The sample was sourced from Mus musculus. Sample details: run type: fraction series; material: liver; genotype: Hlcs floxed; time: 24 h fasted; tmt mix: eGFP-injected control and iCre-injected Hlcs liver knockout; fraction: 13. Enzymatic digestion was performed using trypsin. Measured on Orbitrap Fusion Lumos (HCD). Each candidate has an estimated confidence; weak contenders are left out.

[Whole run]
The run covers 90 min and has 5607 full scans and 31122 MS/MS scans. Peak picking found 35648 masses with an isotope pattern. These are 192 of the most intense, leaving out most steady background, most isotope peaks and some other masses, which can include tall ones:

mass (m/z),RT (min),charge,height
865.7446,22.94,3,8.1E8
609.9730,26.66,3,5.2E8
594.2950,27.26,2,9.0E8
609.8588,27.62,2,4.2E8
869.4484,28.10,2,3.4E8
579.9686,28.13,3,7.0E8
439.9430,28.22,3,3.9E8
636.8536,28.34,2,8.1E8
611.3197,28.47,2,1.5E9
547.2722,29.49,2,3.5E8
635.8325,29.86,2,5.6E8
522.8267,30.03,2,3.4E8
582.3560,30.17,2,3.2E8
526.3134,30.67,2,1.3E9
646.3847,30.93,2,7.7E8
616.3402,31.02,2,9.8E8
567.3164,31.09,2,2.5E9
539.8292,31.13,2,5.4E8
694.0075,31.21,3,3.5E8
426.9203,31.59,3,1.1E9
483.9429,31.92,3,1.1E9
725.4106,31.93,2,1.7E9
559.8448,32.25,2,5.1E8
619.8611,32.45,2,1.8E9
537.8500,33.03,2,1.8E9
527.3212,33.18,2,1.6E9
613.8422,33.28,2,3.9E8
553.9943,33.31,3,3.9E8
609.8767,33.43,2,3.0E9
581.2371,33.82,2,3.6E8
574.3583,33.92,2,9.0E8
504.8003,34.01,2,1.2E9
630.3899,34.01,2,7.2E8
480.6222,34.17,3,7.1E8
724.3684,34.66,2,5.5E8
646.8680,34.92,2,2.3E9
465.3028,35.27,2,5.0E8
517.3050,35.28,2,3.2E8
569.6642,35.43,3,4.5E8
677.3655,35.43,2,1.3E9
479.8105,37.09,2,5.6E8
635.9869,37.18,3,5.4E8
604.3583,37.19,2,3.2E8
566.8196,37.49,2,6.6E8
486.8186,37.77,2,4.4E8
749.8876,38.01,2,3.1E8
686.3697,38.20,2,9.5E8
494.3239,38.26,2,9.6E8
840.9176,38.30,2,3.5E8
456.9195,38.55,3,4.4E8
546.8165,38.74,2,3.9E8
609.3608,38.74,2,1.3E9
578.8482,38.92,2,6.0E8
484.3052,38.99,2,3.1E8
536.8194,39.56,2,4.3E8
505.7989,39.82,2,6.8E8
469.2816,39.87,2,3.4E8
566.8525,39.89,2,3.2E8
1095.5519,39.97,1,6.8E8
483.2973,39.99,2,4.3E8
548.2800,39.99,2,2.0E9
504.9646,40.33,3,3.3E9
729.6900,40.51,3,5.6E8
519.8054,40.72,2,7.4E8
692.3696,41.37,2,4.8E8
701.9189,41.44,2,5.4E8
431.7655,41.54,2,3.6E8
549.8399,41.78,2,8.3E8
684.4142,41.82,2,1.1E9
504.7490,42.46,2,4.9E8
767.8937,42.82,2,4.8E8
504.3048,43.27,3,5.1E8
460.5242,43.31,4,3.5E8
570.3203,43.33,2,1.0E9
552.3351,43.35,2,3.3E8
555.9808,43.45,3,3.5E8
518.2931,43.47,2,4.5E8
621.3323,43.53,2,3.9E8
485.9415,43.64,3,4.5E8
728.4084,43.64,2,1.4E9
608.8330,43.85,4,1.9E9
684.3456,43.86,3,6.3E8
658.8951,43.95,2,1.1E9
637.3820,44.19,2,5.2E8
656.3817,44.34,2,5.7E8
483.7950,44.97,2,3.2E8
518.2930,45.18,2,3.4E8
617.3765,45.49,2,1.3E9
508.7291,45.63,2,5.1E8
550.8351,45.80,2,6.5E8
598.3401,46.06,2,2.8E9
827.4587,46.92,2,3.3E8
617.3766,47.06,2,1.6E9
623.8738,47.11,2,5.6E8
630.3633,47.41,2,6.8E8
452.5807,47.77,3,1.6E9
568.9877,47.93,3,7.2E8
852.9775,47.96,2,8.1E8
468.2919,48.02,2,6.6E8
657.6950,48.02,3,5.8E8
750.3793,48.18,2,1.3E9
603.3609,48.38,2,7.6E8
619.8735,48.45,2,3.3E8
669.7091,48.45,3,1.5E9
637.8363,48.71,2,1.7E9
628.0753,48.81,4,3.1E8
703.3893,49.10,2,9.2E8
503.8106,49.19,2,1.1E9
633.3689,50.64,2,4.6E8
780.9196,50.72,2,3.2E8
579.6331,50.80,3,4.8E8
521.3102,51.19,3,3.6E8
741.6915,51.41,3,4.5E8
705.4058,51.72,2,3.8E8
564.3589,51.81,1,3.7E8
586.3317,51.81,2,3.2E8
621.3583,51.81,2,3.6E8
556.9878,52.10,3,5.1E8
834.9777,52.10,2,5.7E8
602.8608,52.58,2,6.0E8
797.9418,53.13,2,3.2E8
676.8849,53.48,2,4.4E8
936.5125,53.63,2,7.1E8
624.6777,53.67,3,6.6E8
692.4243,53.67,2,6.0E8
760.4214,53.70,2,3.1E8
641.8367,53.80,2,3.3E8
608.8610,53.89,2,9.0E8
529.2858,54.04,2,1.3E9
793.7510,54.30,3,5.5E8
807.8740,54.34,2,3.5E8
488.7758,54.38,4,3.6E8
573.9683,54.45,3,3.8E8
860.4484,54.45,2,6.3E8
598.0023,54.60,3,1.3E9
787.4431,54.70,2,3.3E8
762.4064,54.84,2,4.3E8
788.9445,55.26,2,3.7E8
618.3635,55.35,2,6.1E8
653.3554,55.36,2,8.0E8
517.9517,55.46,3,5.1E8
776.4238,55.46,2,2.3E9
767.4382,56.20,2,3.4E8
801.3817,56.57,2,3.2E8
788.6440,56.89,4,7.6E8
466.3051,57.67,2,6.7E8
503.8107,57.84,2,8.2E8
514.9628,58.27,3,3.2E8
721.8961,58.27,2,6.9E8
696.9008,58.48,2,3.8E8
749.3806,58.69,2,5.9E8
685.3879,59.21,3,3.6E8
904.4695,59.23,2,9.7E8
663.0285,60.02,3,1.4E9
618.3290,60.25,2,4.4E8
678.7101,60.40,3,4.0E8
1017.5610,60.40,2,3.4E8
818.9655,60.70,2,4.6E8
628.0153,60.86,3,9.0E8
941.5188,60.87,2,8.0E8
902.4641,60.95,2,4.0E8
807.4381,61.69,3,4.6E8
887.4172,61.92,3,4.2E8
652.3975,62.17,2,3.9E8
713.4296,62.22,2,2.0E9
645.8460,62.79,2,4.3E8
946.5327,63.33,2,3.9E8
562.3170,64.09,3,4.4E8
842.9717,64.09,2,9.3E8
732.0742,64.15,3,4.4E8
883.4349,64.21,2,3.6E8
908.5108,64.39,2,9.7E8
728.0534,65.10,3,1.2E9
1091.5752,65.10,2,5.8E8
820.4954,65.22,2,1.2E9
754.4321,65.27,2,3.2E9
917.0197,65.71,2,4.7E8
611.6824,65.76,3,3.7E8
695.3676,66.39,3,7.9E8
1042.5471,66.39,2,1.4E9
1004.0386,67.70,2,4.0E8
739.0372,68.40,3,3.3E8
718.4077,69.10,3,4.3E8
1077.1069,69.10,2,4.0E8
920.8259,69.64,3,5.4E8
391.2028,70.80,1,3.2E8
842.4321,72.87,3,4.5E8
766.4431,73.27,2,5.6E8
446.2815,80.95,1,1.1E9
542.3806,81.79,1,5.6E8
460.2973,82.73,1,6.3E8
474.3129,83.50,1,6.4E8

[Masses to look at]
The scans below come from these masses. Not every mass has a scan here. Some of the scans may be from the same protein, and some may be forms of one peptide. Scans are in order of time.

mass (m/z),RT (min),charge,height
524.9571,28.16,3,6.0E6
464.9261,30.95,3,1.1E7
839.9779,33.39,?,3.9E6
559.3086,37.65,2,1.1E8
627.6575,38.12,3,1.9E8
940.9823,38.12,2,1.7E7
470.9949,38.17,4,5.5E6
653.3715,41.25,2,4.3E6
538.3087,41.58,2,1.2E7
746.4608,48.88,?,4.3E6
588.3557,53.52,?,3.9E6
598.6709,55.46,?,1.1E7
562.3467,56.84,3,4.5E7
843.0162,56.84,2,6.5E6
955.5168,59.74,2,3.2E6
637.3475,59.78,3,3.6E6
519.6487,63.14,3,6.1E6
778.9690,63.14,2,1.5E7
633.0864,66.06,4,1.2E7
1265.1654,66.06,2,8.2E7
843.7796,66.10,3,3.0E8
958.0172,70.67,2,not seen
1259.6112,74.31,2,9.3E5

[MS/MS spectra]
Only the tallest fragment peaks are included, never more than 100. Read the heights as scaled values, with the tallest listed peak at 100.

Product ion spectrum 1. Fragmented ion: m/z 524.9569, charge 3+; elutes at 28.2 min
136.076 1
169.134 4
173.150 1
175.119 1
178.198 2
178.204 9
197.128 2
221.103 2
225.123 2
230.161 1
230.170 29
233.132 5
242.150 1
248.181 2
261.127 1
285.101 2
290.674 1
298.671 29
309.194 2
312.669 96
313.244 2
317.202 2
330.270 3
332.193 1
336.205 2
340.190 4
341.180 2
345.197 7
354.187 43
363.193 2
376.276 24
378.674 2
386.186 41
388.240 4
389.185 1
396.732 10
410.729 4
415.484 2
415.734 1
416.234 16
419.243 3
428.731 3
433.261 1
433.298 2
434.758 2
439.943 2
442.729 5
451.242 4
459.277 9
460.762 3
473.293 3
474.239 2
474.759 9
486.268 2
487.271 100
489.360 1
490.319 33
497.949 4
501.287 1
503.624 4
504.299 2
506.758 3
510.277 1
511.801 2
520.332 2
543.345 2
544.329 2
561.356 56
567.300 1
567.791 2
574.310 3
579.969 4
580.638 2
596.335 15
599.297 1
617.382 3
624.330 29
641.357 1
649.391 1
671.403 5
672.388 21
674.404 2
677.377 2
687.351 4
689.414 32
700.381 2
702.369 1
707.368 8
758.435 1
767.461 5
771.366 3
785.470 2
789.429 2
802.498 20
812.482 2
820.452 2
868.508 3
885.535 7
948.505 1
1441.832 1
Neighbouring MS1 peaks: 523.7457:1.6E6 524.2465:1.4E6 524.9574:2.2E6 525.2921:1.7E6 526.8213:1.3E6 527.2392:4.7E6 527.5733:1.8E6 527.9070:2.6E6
Marked peaks:
y1: 376.276
y2: 490.319
y3: 561.356
y4: 689.414
y5: 802.498
b1: 345.197
b2: 416.234
b3: 487.271
b4: 624.330
b4++: 312.669
b5: 771.366
b5++: 386.186
b6++: 442.729
b7++: 506.758
b9++: 599.297
y2-NH3: 473.293
y3-H2O: 543.345
y3-NH3: 544.329
y4-H2O: 671.403
y4-NH3: 672.388
y5-NH3: 785.470
y6-CH4SO: 885.535
b5-CH4SO: 707.368
b6-CH4SO: 820.452
b7-CH4SO: 948.505
a1: 317.202
a2: 388.240
a3: 459.277
a4: 596.335
parent-CH4SO+++: 503.624
int(M[+15.9949]L-CO): 233.132
int(LQ): 242.150
int(M[+15.9949]L): 261.127
int(HM[+15.9949]): 285.101
int(M[+15.9949]LQ): 389.185
cleaved tag: 230.170
Best match: [+229.1629]-DAAHM[+15.9949]LQANK[+229.1629], 99%
Protein: Sperm-associated antigen 7 (Spag7, Q7TNE3)

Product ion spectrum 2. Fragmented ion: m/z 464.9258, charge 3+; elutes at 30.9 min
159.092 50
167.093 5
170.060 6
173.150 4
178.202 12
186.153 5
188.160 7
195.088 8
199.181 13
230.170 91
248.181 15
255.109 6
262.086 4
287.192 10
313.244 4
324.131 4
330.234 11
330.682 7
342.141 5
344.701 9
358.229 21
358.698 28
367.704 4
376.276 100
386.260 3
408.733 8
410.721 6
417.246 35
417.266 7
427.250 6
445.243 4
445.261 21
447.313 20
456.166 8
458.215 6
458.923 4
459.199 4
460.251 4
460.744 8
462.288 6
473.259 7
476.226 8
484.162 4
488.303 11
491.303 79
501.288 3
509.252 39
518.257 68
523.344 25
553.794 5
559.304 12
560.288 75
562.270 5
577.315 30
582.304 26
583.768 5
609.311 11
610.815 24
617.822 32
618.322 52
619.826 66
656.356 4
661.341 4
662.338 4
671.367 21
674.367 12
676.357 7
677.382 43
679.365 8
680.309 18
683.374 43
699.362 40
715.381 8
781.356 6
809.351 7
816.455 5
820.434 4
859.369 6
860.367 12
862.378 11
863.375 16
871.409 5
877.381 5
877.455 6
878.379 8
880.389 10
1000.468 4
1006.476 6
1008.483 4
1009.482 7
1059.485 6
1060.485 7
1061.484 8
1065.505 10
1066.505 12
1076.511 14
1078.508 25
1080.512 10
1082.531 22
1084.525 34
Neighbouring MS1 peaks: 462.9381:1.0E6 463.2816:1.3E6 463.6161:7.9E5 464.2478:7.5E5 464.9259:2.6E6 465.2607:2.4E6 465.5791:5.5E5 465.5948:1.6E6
Marked peaks:
y1: 376.276
y2: 491.303
y3: 677.382
y4++: 417.246
y7++: 553.794
b1: 287.192
b2: 358.229
b3: 445.261
b4: 560.288
b5++: 358.698
b7++: 509.252
y3-NH3++: 330.682
y4-NH3: 816.455
y4-NH3++: 408.733
b3-H2O: 427.250
b5-NH3: 699.362
b7-NH3: 1000.468
a2: 330.234
a3: 417.266
parent-H2O+++: 458.923
int(DRW): 458.215
immonium W: 159.092
cleaved tag: 230.170
Best match: [+229.1629]-GASDRWDK[+229.1629], 99%
Protein: DnaJ homolog subfamily C member 1 (Dnajc1, Q61712)

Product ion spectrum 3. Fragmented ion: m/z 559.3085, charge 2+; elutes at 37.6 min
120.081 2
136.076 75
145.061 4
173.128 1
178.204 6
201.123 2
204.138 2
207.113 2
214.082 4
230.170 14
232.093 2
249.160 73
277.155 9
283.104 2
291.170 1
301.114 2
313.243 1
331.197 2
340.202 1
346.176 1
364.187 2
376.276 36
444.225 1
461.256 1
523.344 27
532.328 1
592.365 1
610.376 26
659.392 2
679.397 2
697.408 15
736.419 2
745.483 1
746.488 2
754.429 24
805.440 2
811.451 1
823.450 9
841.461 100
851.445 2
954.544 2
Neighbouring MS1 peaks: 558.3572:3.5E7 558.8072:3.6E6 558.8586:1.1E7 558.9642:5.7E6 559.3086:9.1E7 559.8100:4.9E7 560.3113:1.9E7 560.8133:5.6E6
Marked peaks:
y1: 376.276
y2: 523.344
y3: 610.376
y4: 697.408
y5: 754.429
y6: 841.461
y7: 954.544
b2: 277.155
b3: 364.187
y3-H2O: 592.365
y4-H2O: 679.397
y4-H2O++: 340.202
y5-H2O: 736.419
y6-H2O: 823.450
b3-H2O: 346.176
a2: 249.160
int(SG): 145.061
int(IS-CO): 173.128
int(IS): 201.123
int(SGS-H2O): 214.082
int(SGS): 232.093
immonium F: 120.081
immonium Y: 136.076
cleaved tag: 230.170
Best match: YISGSSFK[+229.1629], 99%
Protein: Estradiol 17 beta-dehydrogenase 5 (Akr1c6, P70694)

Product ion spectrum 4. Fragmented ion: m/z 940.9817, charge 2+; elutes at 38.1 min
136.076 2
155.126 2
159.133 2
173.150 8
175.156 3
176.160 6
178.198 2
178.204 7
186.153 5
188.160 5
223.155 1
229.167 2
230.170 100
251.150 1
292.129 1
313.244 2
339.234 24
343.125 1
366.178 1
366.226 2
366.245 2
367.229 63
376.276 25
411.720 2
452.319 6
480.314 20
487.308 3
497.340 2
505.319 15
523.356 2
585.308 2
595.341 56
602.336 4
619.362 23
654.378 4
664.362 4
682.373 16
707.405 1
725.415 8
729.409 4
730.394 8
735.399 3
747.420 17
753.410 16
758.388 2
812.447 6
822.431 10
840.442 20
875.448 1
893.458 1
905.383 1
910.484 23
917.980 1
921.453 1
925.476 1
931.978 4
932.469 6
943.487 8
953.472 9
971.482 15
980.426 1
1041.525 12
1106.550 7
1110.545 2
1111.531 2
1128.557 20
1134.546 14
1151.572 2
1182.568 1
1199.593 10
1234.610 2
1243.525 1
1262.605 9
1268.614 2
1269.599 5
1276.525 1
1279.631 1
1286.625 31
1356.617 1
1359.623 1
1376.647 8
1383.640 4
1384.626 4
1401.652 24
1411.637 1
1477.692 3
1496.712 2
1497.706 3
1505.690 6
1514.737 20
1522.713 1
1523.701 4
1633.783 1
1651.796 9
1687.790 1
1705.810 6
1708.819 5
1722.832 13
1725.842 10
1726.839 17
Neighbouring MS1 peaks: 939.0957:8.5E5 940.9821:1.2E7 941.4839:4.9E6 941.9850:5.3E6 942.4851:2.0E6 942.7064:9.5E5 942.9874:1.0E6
Marked peaks:
y1: 376.276
y2: 505.319
y3: 619.362
y4: 747.420
y5: 910.484
y6: 1041.525
y7: 1128.557
y8: 1199.593
y9: 1286.625
y10: 1401.652
y11: 1514.737
b1: 367.229
b2: 480.314
b3: 595.341
b4: 682.373
b5: 753.410
b6: 840.442
b7: 971.482
b8: 1134.546
b9: 1262.605
b10: 1376.647
b11: 1505.690
y2-H2O: 487.308
y3-NH3: 602.336
y4-H2O: 729.409
y4-NH3: 730.394
y5-NH3: 893.458
y7-H2O: 1110.545
y7-NH3: 1111.531
y8-NH3: 1182.568
y9-H2O: 1268.614
y9-NH3: 1269.599
y10-H2O: 1383.640
y10-NH3: 1384.626
y11-NH3: 1497.706
b4-H2O: 664.362
b5-H2O: 735.399
b6-H2O: 822.431
b6-H2O++: 411.720
b7-H2O: 953.472
b10-NH3: 1359.623
a1: 339.234
a2: 452.319
a4: 654.378
a5: 725.415
a6: 812.447
a7: 943.487
a8: 1106.550
a9: 1234.610
a11: 1477.692
parent-H2O++: 931.978
parent-NH3++: 932.469
int(YQ): 292.129
immonium Y: 136.076
cleaved tag: 230.170
Best match: [+229.1629]-HIDSASMYQNEK[+229.1629], 99%
Protein: Estradiol 17 beta-dehydrogenase 5 (Akr1c6, P70694)

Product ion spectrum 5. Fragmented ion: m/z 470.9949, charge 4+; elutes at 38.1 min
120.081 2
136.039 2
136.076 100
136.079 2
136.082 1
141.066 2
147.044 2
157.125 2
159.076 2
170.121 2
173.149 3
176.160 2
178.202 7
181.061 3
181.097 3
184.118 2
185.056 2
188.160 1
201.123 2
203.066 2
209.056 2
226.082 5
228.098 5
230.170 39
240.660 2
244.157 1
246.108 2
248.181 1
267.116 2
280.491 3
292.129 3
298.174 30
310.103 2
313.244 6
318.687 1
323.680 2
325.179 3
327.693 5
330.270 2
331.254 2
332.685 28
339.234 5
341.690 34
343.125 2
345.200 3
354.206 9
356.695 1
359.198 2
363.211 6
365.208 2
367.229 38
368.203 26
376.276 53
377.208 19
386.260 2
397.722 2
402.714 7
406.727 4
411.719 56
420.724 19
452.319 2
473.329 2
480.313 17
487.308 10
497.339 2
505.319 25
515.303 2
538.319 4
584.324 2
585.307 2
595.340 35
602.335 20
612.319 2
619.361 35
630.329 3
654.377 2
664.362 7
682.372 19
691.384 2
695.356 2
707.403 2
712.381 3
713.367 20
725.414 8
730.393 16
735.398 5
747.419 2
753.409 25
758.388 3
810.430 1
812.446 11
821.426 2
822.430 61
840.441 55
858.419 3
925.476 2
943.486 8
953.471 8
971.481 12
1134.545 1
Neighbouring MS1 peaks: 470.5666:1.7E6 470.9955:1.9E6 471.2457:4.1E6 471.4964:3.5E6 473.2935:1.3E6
The same neutral mass as scan 4, at another charge and at about the same time. The peaks in common include scan 4's b5, b6, b7, b8, y1, y2, y3 and y4.
Marked peaks:
y1: 376.276
y2: 505.319
y3: 619.361
y4: 747.419
b1: 367.229
b1++: 184.118
b2: 480.313
b2++: 240.660
b3: 595.340
b3++: 298.174
b4: 682.372
b4++: 341.690
b5: 753.409
b5++: 377.208
b6: 840.441
b6++: 420.724
b7: 971.481
b8: 1134.545
y2-H2O: 487.308
y2-H2O++: 244.157
y3-NH3: 602.335
y4-NH3: 730.393
y4-H2O++: 365.208
b4-H2O: 664.362
b4-H2O++: 332.685
b5-H2O: 735.398
b5-H2O++: 368.203
b6-H2O: 822.430
b6-H2O++: 411.719
b7-H2O: 953.471
a1: 339.234
a2: 452.319
a4: 654.377
a5: 725.414
a6: 812.446
a7: 943.486
int(SA-H2O): 141.066
int(SA): 159.076
int(DS-H2O): 185.056
int(DS): 203.066
int(SAS-H2O): 228.098
int(SAS): 246.108
int(YQ): 292.129
immonium Y: 136.076
cleaved tag: 230.170
Best match: [+229.1629]-HIDSASMYQNEK[+229.1629], 99%
Protein: Estradiol 17 beta-dehydrogenase 5 (Akr1c6, P70694)

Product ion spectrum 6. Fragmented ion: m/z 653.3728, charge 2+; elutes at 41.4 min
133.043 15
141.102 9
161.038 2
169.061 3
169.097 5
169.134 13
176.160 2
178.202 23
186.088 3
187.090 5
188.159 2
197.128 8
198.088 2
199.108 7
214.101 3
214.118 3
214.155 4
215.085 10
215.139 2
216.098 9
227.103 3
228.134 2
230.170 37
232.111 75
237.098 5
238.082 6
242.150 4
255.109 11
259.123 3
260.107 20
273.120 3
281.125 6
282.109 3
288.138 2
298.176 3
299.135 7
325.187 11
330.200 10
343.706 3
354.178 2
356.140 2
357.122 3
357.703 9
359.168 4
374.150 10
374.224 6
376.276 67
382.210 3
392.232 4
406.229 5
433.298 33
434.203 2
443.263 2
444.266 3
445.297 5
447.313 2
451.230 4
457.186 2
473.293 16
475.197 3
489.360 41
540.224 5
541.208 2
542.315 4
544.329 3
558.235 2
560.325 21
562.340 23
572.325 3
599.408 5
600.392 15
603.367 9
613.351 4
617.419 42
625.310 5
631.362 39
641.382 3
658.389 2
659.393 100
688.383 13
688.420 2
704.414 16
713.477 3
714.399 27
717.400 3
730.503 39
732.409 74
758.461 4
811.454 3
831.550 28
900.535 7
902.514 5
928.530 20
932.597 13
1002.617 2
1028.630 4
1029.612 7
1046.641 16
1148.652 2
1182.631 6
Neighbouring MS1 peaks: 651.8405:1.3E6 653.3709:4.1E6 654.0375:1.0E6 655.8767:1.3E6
Marked peaks:
y1: 376.276
y2: 489.360
y3: 617.419
y4: 730.503
y5: 831.550
y6: 932.597
y7: 1046.641
b2: 260.107
b3: 374.150
b4: 475.197
y3-H2O: 599.408
y3-NH3: 600.392
y4-NH3: 713.477
y7-H2O: 1028.630
y7-NH3: 1029.612
b3-H2O: 356.140
b3-NH3: 357.122
b4-H2O: 457.186
b5-H2O: 558.235
a1: 133.043
a2: 232.111
cleaved tag: 230.170
Best match: C[+57.0215]VNTTLQIK[+229.1629], 99%
Protein: Adenylyl cyclase-associated protein 1 (Cap1, P40124)

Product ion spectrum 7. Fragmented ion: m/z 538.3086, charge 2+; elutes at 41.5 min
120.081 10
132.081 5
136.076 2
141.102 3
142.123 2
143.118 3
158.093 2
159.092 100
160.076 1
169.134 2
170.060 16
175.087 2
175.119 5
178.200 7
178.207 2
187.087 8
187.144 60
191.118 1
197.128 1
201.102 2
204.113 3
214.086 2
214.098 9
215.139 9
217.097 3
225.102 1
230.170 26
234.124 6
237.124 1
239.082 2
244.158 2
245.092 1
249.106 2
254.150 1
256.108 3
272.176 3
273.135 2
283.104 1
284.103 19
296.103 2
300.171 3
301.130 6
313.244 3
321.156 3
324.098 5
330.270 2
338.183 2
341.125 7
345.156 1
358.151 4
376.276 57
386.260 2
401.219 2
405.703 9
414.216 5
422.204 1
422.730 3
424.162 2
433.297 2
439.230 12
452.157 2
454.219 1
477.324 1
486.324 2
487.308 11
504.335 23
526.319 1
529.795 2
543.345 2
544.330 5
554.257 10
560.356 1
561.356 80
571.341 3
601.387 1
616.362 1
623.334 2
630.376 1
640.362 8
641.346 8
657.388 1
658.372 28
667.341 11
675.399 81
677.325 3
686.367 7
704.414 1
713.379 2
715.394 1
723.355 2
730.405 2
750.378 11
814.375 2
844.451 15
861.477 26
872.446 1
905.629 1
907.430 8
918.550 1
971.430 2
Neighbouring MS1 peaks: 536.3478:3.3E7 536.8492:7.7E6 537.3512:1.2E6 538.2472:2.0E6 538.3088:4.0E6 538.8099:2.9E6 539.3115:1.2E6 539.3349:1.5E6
Marked peaks:
y1: 376.276
y2: 504.335
y3: 561.356
y4: 675.399
y5: 861.477
b2: 215.139
b3: 401.219
y2-H2O: 486.324
y2-NH3: 487.308
y3-H2O: 543.345
y3-NH3: 544.330
y4-H2O: 657.388
y4-NH3: 658.372
y5-NH3: 844.451
y5-NH3++: 422.730
b2-H2O: 197.128
a2: 187.144
parent-NH3++: 529.795
int(LW-CO): 272.176
int(WN-CO): 273.135
int(LW): 300.171
int(WN): 301.130
int(WNG): 358.151
int(LWN): 414.216
immonium W: 159.092
cleaved tag: 230.170
Best match: TLWNGQK[+229.1629], 98%
Protein: Adenylyl cyclase-associated protein 1 (Cap1, P40124)

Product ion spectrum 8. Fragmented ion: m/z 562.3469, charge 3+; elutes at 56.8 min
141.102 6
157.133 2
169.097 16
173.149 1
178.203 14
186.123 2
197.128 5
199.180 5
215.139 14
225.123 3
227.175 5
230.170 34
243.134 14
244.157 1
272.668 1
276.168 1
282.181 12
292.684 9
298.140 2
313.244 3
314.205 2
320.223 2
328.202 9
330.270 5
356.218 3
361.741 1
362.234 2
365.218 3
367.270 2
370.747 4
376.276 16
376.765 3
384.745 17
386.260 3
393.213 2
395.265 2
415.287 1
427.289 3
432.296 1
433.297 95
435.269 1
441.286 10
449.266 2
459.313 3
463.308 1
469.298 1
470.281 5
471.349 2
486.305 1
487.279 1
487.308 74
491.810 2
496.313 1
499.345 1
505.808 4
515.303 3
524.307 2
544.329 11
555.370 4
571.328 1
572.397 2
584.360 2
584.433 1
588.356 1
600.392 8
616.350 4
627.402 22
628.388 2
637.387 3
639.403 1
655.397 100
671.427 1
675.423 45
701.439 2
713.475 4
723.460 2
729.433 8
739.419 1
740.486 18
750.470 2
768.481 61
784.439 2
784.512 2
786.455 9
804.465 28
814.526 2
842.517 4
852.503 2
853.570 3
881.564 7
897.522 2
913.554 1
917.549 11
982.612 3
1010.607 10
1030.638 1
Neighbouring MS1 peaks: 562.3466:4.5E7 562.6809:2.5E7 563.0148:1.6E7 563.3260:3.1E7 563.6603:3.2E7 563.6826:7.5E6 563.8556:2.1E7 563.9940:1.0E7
Marked peaks:
y1: 376.276
y2: 433.297
y4: 675.423
y5: 804.465
y6: 917.549
y7: 1030.638
b2: 487.308
b2++: 244.157
b3: 584.360
b3++: 292.684
b4: 655.397
b4++: 328.202
b5: 768.481
b5++: 384.745
b6: 881.564
b6++: 441.286
b7: 1010.607
b7++: 505.808
y2-H2O: 415.287
y3-H2O: 544.329
y3-H2O++: 272.668
y5-H2O: 786.455
b2-H2O: 469.298
b2-NH3: 470.281
b4-H2O: 637.387
b5-H2O: 750.470
a1: 330.270
a2: 459.313
a4: 627.402
a5: 740.486
a6: 853.570
a7: 982.612
int(PA-CO): 141.102
int(PA): 169.097
int(LL-CO): 199.180
int(LE-CO): 215.139
int(LE-H2O): 225.123
int(LL): 227.175
int(LE): 243.134
int(PAL): 282.181
int(EPA): 298.140
int(LLE): 356.218
int(PALL): 395.265
int(PALLE): 524.307
cleaved tag: 230.170
Best match: K[+229.1629]EPALLELEGK[+229.1629], 90%; [+229.1629]-KEPALLELEGK[+229.1629], 5%
Positional isomers that this scan does not fully resolve.
Protein: Adenylyl cyclase-associated protein 1 (Cap1, P40124)

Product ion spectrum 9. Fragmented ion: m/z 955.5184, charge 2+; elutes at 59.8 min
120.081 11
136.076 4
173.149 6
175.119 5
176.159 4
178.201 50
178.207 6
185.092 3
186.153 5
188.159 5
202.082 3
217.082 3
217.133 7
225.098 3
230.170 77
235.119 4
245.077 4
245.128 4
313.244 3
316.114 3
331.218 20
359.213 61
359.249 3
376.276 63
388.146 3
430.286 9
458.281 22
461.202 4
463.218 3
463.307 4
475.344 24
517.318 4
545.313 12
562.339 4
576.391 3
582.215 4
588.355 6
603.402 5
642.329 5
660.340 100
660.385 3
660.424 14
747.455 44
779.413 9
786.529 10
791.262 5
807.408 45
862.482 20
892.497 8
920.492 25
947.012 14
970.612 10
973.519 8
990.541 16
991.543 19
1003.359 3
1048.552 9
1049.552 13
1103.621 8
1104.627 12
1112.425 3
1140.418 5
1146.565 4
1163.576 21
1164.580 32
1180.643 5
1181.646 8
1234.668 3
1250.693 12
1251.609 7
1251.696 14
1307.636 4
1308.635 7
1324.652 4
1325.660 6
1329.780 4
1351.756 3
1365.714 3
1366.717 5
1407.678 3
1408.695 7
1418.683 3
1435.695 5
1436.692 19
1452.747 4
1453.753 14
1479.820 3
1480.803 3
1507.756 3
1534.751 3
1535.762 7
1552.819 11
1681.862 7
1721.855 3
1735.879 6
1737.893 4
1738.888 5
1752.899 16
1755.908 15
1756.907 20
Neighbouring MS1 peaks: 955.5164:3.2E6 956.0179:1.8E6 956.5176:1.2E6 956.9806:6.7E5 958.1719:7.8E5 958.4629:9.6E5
Marked peaks:
y1: 376.276
y2: 475.344
y3: 603.402
y4: 660.424
y5: 747.455
y6: 862.482
y7: 990.541
y8: 1103.621
y9: 1250.693
y10: 1365.714
y11: 1452.747
b1: 359.213
b2: 458.281
b3: 545.313
b4: 660.340
b5: 807.408
b6: 920.492
b7: 1048.552
b8: 1163.576
b10: 1307.636
b11: 1435.695
b12: 1534.751
y1-NH3: 359.249
y7-NH3: 973.519
b4-H2O: 642.329
a1: 331.218
a2: 430.286
a3: 517.318
a5: 779.413
a6: 892.497
int(QDSG): 388.146
int(SDFI): 463.218
immonium F: 120.081
cleaved tag: 230.170
y7 isotope: 991.543
y9 isotope: 1251.696
Best match: [+229.1629]-EVSDFIQDSGQVK[+229.1629], 99%
Protein: Sperm-associated antigen 7 (Spag7, Q7TNE3)

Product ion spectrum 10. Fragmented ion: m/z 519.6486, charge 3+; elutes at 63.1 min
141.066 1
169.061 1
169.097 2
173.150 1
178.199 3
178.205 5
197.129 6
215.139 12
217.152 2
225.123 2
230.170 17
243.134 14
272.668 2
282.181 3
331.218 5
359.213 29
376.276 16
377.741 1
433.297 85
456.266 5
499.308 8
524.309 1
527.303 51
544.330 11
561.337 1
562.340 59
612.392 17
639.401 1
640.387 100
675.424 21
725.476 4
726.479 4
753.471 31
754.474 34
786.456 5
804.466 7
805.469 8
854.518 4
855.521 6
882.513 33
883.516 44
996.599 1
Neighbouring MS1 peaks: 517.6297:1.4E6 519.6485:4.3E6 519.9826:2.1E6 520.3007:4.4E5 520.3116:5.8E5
Compared with scan 8, this peptide measures about 128.09 Da lighter. The peaks in common include scan 8's y1, y2, y4 and y5. Moved by the same mass: that scan's b2 to 359.213 (b1 here), b3 to 456.266 (b2 here), b4 to 527.303 (b3 here), b5 to 640.387 (b4 here), b6 to 753.471 (b5 here).
Marked peaks:
y1: 376.276
y2: 433.297
y2++: 217.152
y3: 562.340
y4: 675.424
y5: 804.466
b1: 359.213
b2: 456.266
b3: 527.303
b4: 640.387
b5: 753.471
b6: 882.513
y3-H2O: 544.330
y3-H2O++: 272.668
y5-H2O: 786.456
a1: 331.218
a3: 499.308
a4: 612.392
a5: 725.476
a6: 854.518
int(PA): 169.097
int(LE-CO): 215.139
int(LE-H2O): 225.123
int(LE): 243.134
int(PAL): 282.181
int(PALLE): 524.309
cleaved tag: 230.170
Best match: [+229.1629]-EPALLELEGK[+229.1629], 99%
Protein: Adenylyl cyclase-associated protein 1 (Cap1, P40124)

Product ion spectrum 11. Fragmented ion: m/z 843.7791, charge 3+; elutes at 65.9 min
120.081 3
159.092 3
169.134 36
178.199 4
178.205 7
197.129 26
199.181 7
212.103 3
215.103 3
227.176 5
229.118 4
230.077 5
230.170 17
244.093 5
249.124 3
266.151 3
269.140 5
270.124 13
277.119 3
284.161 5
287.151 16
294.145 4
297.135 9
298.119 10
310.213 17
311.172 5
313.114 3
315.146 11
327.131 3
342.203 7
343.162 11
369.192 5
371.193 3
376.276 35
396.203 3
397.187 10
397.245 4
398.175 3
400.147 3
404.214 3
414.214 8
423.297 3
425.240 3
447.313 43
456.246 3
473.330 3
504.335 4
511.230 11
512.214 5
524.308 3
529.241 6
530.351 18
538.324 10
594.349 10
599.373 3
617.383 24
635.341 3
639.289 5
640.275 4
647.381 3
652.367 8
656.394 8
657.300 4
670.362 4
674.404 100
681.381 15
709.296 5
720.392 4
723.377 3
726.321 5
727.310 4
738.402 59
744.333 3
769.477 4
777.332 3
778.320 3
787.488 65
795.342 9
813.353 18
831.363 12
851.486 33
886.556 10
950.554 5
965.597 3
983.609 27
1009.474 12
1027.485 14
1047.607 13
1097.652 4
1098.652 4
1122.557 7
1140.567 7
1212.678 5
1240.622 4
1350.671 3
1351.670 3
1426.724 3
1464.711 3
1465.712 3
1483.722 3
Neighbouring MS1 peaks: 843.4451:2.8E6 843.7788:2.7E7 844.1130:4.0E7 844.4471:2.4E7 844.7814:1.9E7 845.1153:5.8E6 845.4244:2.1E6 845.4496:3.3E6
Marked peaks:
y1: 376.276
y2: 447.313
y3: 594.349
y4: 681.381
y5: 738.402
y6: 851.486
y7: 950.554
y8: 1047.607
y8++: 524.308
b2: 315.146
b3: 414.214
b4: 529.241
b5: 657.300
b6: 744.333
b7: 831.363
b9: 1027.485
b10: 1140.567
y3-CH4SO: 530.351
y4-CH4SO: 617.383
y5-CH4SO: 674.404
y5-H2O: 720.392
y6-CH4SO: 787.488
y7-CH4SO: 886.556
y8-CH4SO: 983.609
y9-CH4SO: 1097.652
y10-CH4SO: 1212.678
b2-H2O: 297.135
b2-NH3: 298.119
b3-H2O: 396.203
b3-NH3: 397.187
b4-H2O: 511.230
b4-NH3: 512.214
b5-H2O: 639.289
b5-NH3: 640.275
b6-H2O: 726.321
b6-NH3: 727.310
b7-H2O: 813.353
b9-H2O: 1009.474
b10-H2O: 1122.557
b12-H2O: 1350.671
b13-H2O: 1464.711
a2: 287.151
int(PV-CO): 169.134
int(PV): 197.129
int(LL-CO): 199.181
int(NP): 212.103
int(VD): 215.103
int(LL): 227.176
int(LD): 229.118
int(DN): 230.077
int(DQ): 244.093
int(SPV-H2O): 266.151
int(SPV): 284.161
int(PVL): 310.213
int(NPV): 311.172
int(DNP): 327.131
int(LLD): 342.203
int(VDQ): 343.162
int(SSPV): 371.193
int(SPVL): 397.245
int(PVLL): 423.297
int(LLDN): 456.246
int(PVLLD): 538.324
int(PVLLDN): 652.367
immonium W: 159.092
cleaved tag: 230.170
y9-CH4SO isotope: 1098.652
b12-H2O isotope: 1351.670
b13-H2O isotope: 1465.712
Best match: QWVDQSSPVLLDNPVLGSM[+15.9949]AK[+229.1629], 99%
Protein: Estradiol 17 beta-dehydrogenase 5 (Akr1c6, P70694)

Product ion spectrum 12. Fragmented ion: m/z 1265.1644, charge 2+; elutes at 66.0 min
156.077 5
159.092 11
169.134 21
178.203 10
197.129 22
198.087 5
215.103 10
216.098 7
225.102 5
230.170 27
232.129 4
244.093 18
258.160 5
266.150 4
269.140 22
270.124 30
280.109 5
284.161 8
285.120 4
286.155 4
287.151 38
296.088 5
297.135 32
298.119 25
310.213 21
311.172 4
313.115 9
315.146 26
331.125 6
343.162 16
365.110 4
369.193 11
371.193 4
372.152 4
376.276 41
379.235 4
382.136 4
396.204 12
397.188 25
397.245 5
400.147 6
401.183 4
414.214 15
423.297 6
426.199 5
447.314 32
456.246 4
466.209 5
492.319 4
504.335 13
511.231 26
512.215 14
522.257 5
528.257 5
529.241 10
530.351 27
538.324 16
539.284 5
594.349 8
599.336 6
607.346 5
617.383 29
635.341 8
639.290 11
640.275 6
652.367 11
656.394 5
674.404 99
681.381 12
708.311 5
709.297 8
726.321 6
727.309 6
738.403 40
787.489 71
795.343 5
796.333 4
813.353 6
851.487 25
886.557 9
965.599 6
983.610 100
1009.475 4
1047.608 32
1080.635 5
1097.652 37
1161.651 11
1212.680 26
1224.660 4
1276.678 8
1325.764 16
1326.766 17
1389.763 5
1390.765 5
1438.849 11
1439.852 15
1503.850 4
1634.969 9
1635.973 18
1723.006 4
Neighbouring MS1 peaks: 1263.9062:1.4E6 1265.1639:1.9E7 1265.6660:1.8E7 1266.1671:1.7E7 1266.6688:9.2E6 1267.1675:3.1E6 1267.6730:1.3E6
The same neutral mass as scan 11, at another charge and at about the same time. Shared peaks include that scan's b4, y1, y2, y3, y4, y5, y6 and y8.
Marked peaks:
y1: 376.276
y2: 447.314
y3: 594.349
y4: 681.381
y5: 738.403
y6: 851.487
y8: 1047.608
y9: 1161.651
y10: 1276.678
y11: 1389.763
b2: 315.146
b3: 414.214
b4: 529.241
y3-CH4SO: 530.351
y4-CH4SO: 617.383
y5-CH4SO: 674.404
y6-CH4SO: 787.489
y7-CH4SO: 886.557
y8-CH4SO: 983.610
y9-CH4SO: 1097.652
y10-CH4SO: 1212.680
y11-CH4SO: 1325.764
y12-CH4SO: 1438.849
y14-CH4SO: 1634.969
b2-H2O: 297.135
b2-NH3: 298.119
b3-H2O: 396.204
b3-NH3: 397.188
b4-H2O: 511.231
b4-NH3: 512.215
b5-H2O: 639.290
b5-NH3: 640.275
b6-H2O: 726.321
b6-NH3: 727.309
b7-H2O: 813.353
b9-H2O: 1009.475
a2: 287.151
int(SPV-H2O): 266.150
int(SPV): 284.161
int(PVL): 310.213
int(NPV): 311.172
int(DQS-H2O): 313.115
int(DQS): 331.125
int(VDQ): 343.162
int(SSPV): 371.193
int(SPVL): 397.245
int(WVD): 401.183
int(PVLL): 423.297
int(DNPV): 426.199
int(LLDN): 456.246
int(PVLLD): 538.324
int(PVLLDN): 652.367
immonium W: 159.092
cleaved tag: 230.170
y11-CH4SO isotope: 1326.766
y11 isotope: 1390.765
y12-CH4SO isotope: 1439.852
Best match: QWVDQSSPVLLDNPVLGSM[+15.9949]AK[+229.1629], 99%
Protein: Estradiol 17 beta-dehydrogenase 5 (Akr1c6, P70694)

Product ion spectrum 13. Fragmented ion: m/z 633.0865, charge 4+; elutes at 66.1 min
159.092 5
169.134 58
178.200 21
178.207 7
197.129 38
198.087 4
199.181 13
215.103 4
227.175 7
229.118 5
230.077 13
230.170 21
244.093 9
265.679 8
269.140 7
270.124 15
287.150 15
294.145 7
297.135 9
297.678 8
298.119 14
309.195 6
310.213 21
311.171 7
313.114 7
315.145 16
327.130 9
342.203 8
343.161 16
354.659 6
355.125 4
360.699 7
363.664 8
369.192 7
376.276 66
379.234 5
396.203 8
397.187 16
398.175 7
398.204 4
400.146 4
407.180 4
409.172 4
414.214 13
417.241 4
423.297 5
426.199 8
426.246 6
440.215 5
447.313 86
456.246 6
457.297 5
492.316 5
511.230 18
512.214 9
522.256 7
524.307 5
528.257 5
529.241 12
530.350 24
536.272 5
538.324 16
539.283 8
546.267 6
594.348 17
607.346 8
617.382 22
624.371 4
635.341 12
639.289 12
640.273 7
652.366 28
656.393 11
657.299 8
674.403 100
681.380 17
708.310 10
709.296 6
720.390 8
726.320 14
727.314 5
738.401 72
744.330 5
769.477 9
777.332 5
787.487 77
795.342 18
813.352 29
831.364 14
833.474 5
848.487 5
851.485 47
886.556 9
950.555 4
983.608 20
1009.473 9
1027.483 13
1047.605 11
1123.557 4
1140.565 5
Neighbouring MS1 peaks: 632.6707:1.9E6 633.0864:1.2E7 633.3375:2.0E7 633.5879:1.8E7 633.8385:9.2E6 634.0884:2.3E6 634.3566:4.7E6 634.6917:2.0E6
The same neutral mass as scan 11, in a different charge state and at about the same time. The peaks in common include scan 11's y2, y3, y4, y5, y6, y7, y8 and y8++.
Marked peaks:
y1: 376.276
y2: 447.313
y3: 594.348
y3++: 297.678
y4: 681.380
y5: 738.401
y6: 851.485
y6++: 426.246
y7: 950.555
y8: 1047.605
y8++: 524.307
b2: 315.145
b3: 414.214
b4: 529.241
b5: 657.299
b6: 744.330
b7: 831.364
b9: 1027.483
b10: 1140.565
y3-CH4SO: 530.350
y3-CH4SO++: 265.679
y4-CH4SO: 617.382
y5-CH4SO: 674.403
y5-H2O: 720.390
y5-H2O++: 360.699
y6-CH4SO: 787.487
y6-H2O: 833.474
y6-H2O++: 417.241
y7-CH4SO: 886.556
y8-CH4SO: 983.608
b2-H2O: 297.135
b2-NH3: 298.119
b3-H2O: 396.203
b3-NH3: 397.187
b4-H2O: 511.230
b4-NH3: 512.214
b5-H2O: 639.289
b5-NH3: 640.273
b6-H2O: 726.320
b7-H2O: 813.352
b9-H2O: 1009.473
a2: 287.150
int(PV-CO): 169.134
int(PV): 197.129
int(LL-CO): 199.181
int(VD): 215.103
int(LL): 227.175
int(LD): 229.118
int(DN): 230.077
int(DQ): 244.093
int(PVL): 310.213
int(NPV): 311.171
int(DNP): 327.130
int(LLD): 342.203
int(VDQ): 343.161
int(PVLL): 423.297
int(DNPV): 426.199
int(LDNP): 440.215
int(LLDN): 456.246
int(PVLLD): 538.324
int(PVLLDN): 652.366
immonium W: 159.092
cleaved tag: 230.170
Best match: QWVDQSSPVLLDNPVLGSM[+15.9949]AK[+229.1629], 99%
Protein: Estradiol 17 beta-dehydrogenase 5 (Akr1c6, P70694)

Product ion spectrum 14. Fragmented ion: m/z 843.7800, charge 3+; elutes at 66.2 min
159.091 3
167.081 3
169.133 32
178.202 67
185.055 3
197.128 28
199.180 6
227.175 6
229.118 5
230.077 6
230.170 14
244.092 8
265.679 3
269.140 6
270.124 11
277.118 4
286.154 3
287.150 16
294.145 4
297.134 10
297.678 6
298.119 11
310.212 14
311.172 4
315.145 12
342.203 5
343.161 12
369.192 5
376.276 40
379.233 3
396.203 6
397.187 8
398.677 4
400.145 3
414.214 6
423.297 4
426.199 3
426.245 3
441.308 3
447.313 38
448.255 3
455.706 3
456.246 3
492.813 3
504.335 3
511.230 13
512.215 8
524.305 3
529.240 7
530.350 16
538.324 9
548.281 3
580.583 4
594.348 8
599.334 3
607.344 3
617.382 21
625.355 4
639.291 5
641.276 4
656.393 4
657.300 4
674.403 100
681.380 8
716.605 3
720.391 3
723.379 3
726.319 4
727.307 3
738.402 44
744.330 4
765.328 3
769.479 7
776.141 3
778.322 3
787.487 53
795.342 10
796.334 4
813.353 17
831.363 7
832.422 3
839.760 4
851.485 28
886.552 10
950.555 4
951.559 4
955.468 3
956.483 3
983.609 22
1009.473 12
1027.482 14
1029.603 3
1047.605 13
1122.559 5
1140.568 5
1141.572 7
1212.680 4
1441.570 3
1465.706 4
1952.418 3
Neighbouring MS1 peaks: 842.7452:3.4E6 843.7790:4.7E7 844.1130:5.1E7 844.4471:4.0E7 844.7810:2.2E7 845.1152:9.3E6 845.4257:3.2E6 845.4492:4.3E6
The same neutral mass as scan 13, in a different charge state and at about the same time. The peaks in common include that scan's y3++, y4, y5, y6, y6++, y7, y8 and y8++.
Marked peaks:
y1: 376.276
y2: 447.313
y3: 594.348
y3++: 297.678
y4: 681.380
y5: 738.402
y6: 851.485
y6++: 426.245
y7: 950.555
y8: 1047.605
y8++: 524.305
b2: 315.145
b3: 414.214
b4: 529.240
b5: 657.300
b6: 744.330
b7: 831.363
b9: 1027.482
b10: 1140.568
y3-CH4SO: 530.350
y3-CH4SO++: 265.679
y4-CH4SO: 617.382
y5-CH4SO: 674.403
y5-H2O: 720.391
y6-CH4SO: 787.487
y7-CH4SO: 886.552
y8-CH4SO: 983.609
y8-H2O: 1029.603
y10-CH4SO: 1212.680
b2-H2O: 297.134
b2-NH3: 298.119
b3-H2O: 396.203
b3-NH3: 397.187
b4-H2O: 511.230
b4-NH3: 512.215
b5-H2O: 639.291
b6-H2O: 726.319
b6-NH3: 727.307
b7-H2O: 813.353
b9-H2O: 1009.473
b10-H2O: 1122.559
b13-NH3: 1465.706
a2: 287.150
int(PVL): 310.212
int(NPV): 311.172
int(LLD): 342.203
int(VDQ): 343.161
int(PVLL): 423.297
int(DNPV): 426.199
int(LLDN): 456.246
int(PVLLD): 538.324
immonium W: 159.091
cleaved tag: 230.170
y7 isotope: 951.559
b10 isotope: 1141.572
Best match: QWVDQSSPVLLDNPVLGSM[+15.9949]AK[+229.1629], 99%
Protein: Estradiol 17 beta-dehydrogenase 5 (Akr1c6, P70694)

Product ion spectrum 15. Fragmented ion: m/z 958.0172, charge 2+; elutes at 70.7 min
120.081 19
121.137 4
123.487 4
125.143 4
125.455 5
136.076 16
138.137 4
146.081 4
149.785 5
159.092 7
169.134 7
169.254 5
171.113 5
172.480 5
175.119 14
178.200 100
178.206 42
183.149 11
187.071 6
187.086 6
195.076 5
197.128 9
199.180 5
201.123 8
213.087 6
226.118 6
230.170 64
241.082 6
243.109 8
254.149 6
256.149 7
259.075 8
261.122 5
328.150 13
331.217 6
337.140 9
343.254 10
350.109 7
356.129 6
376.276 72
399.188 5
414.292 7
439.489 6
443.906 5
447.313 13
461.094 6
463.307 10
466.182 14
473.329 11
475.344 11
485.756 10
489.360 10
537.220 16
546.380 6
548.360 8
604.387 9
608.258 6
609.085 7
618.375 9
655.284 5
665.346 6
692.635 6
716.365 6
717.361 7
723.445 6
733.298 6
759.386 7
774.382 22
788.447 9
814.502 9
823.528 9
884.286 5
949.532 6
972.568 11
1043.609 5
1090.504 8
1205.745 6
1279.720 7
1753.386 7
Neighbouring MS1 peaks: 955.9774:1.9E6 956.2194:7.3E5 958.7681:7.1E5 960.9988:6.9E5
Marked peaks: no assignments
Best match: none found

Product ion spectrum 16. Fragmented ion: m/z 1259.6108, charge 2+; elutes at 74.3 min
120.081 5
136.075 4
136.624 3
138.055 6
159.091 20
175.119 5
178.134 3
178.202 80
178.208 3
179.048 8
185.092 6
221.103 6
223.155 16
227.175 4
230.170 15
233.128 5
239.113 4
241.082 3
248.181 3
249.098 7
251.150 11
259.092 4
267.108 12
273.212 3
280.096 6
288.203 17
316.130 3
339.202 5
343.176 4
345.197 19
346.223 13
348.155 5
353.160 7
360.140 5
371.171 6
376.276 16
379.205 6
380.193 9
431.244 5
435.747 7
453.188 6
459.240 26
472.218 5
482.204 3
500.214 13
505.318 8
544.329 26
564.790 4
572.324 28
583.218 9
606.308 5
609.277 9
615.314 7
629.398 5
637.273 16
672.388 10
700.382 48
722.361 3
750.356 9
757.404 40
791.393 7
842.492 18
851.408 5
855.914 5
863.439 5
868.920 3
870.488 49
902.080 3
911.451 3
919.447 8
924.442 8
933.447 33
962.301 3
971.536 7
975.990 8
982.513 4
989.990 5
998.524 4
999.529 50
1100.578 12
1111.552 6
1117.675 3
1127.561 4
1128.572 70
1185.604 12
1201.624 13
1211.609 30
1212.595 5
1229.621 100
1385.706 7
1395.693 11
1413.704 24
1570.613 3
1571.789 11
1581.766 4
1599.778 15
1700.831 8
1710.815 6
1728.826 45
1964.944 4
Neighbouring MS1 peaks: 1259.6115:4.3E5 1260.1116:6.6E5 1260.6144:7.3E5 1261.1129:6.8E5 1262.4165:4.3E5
Marked peaks:
y1: 179.048
y2: 280.096
b1: 345.197
b2: 459.240
b3: 572.324
b4: 700.382
b5: 757.404
b6: 870.488
b7: 999.529
b8: 1128.572
b9: 1229.621
b11: 1413.704
b12: 1599.778
b13: 1728.826
b14++: 933.447
b15++: 989.990
b7-NH3: 982.513
b8-NH3: 1111.552
b9-H2O: 1211.609
b9-NH3: 1212.595
b11-H2O: 1395.693
b12-H2O: 1581.766
b13-H2O: 1710.815
b14-H2O++: 924.442
a2: 431.244
a3: 544.329
a4: 672.388
a6: 842.492
a7: 971.536
a8: 1100.578
a9: 1201.624
a11: 1385.706
a12: 1571.789
a13: 1700.831
int(PS): 185.092
int(HI-CO): 223.155
int(IL): 227.175
int(EH-CO): 239.113
int(EE-H2O): 241.082
int(EH-H2O): 249.098
int(HI): 251.150
int(EE): 259.092
int(EH): 267.108
int(WE): 316.130
int(PSW-H2O): 353.160
int(EET): 360.140
int(PSW): 371.171
int(EHI): 380.193
int(WEH): 453.188
int(TPSW): 472.218
int(PSWE): 500.214
int(PSWEH): 637.273
int(PSWEHI): 750.356
immonium F: 120.081
immonium W: 159.091
cleaved tag: 230.170
Best match: [+229.1629]-DNIQGLEETPSWEHILFTC[+57.0215], 99%
Protein: 5'(3')-deoxyribonucleotidase, cytosolic type (Nt5c, Q9JM14)

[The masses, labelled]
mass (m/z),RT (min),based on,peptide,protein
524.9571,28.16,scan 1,[+229.1629]-DAAHM[+15.9949]LQANK[+229.1629],Spag7
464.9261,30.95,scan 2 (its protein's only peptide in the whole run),[+229.1629]-GASDRWDK[+229.1629],Dnajc1 (rests on one peptide)
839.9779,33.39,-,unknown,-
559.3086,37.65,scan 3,YISGSSFK[+229.1629],Akr1c6
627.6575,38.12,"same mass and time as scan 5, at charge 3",[+229.1629]-HIDSASMYQNEK[+229.1629],Akr1c6
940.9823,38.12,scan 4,[+229.1629]-HIDSASMYQNEK[+229.1629],Akr1c6
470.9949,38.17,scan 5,[+229.1629]-HIDSASMYQNEK[+229.1629],Akr1c6
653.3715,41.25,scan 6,C[+57.0215]VNTTLQIK[+229.1629],Cap1
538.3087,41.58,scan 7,TLWNGQK[+229.1629],Cap1
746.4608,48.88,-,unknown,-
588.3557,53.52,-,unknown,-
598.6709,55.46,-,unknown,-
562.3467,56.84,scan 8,K[+229.1629]EPALLELEGK[+229.1629] (site uncertain),Cap1
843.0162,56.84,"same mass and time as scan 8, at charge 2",K[+229.1629]EPALLELEGK[+229.1629] (site uncertain),Cap1
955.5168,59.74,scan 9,[+229.1629]-EVSDFIQDSGQVK[+229.1629],Spag7
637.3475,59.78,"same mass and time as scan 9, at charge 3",[+229.1629]-EVSDFIQDSGQVK[+229.1629],Spag7
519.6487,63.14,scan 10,[+229.1629]-EPALLELEGK[+229.1629],Cap1
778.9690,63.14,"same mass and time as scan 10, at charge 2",[+229.1629]-EPALLELEGK[+229.1629],Cap1
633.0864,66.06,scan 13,QWVDQSSPVLLDNPVLGSM[+15.9949]AK[+229.1629],Akr1c6
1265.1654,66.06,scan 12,QWVDQSSPVLLDNPVLGSM[+15.9949]AK[+229.1629],Akr1c6
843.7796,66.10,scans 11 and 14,QWVDQSSPVLLDNPVLGSM[+15.9949]AK[+229.1629],Akr1c6
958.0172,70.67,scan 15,unknown,-
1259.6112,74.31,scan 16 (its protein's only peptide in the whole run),[+229.1629]-DNIQGLEETPSWEHILFTC[+57.0215],Nt5c (rests on one peptide)

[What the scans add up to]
- Scans 1 and 9: 2 peptides of Sperm-associated antigen 7 (Spag7, Q7TNE3). These scans cover residues 55-67 and 178-187 of its 227 residues.
- Scans 3, 4, 5, 11, 12, 13 and 14: 3 peptides of Estradiol 17 beta-dehydrogenase 5 (Akr1c6, P70694). These scans cover residues 48-59, 226-246 and 305-312 of its 323 residues.
- Scans 6, 7, 8 and 10: 4 peptides of Adenylyl cyclase-associated protein 1 (Cap1, P40124). These scans cover residues 316-326, 355-363 and 458-464 of its 474 residues.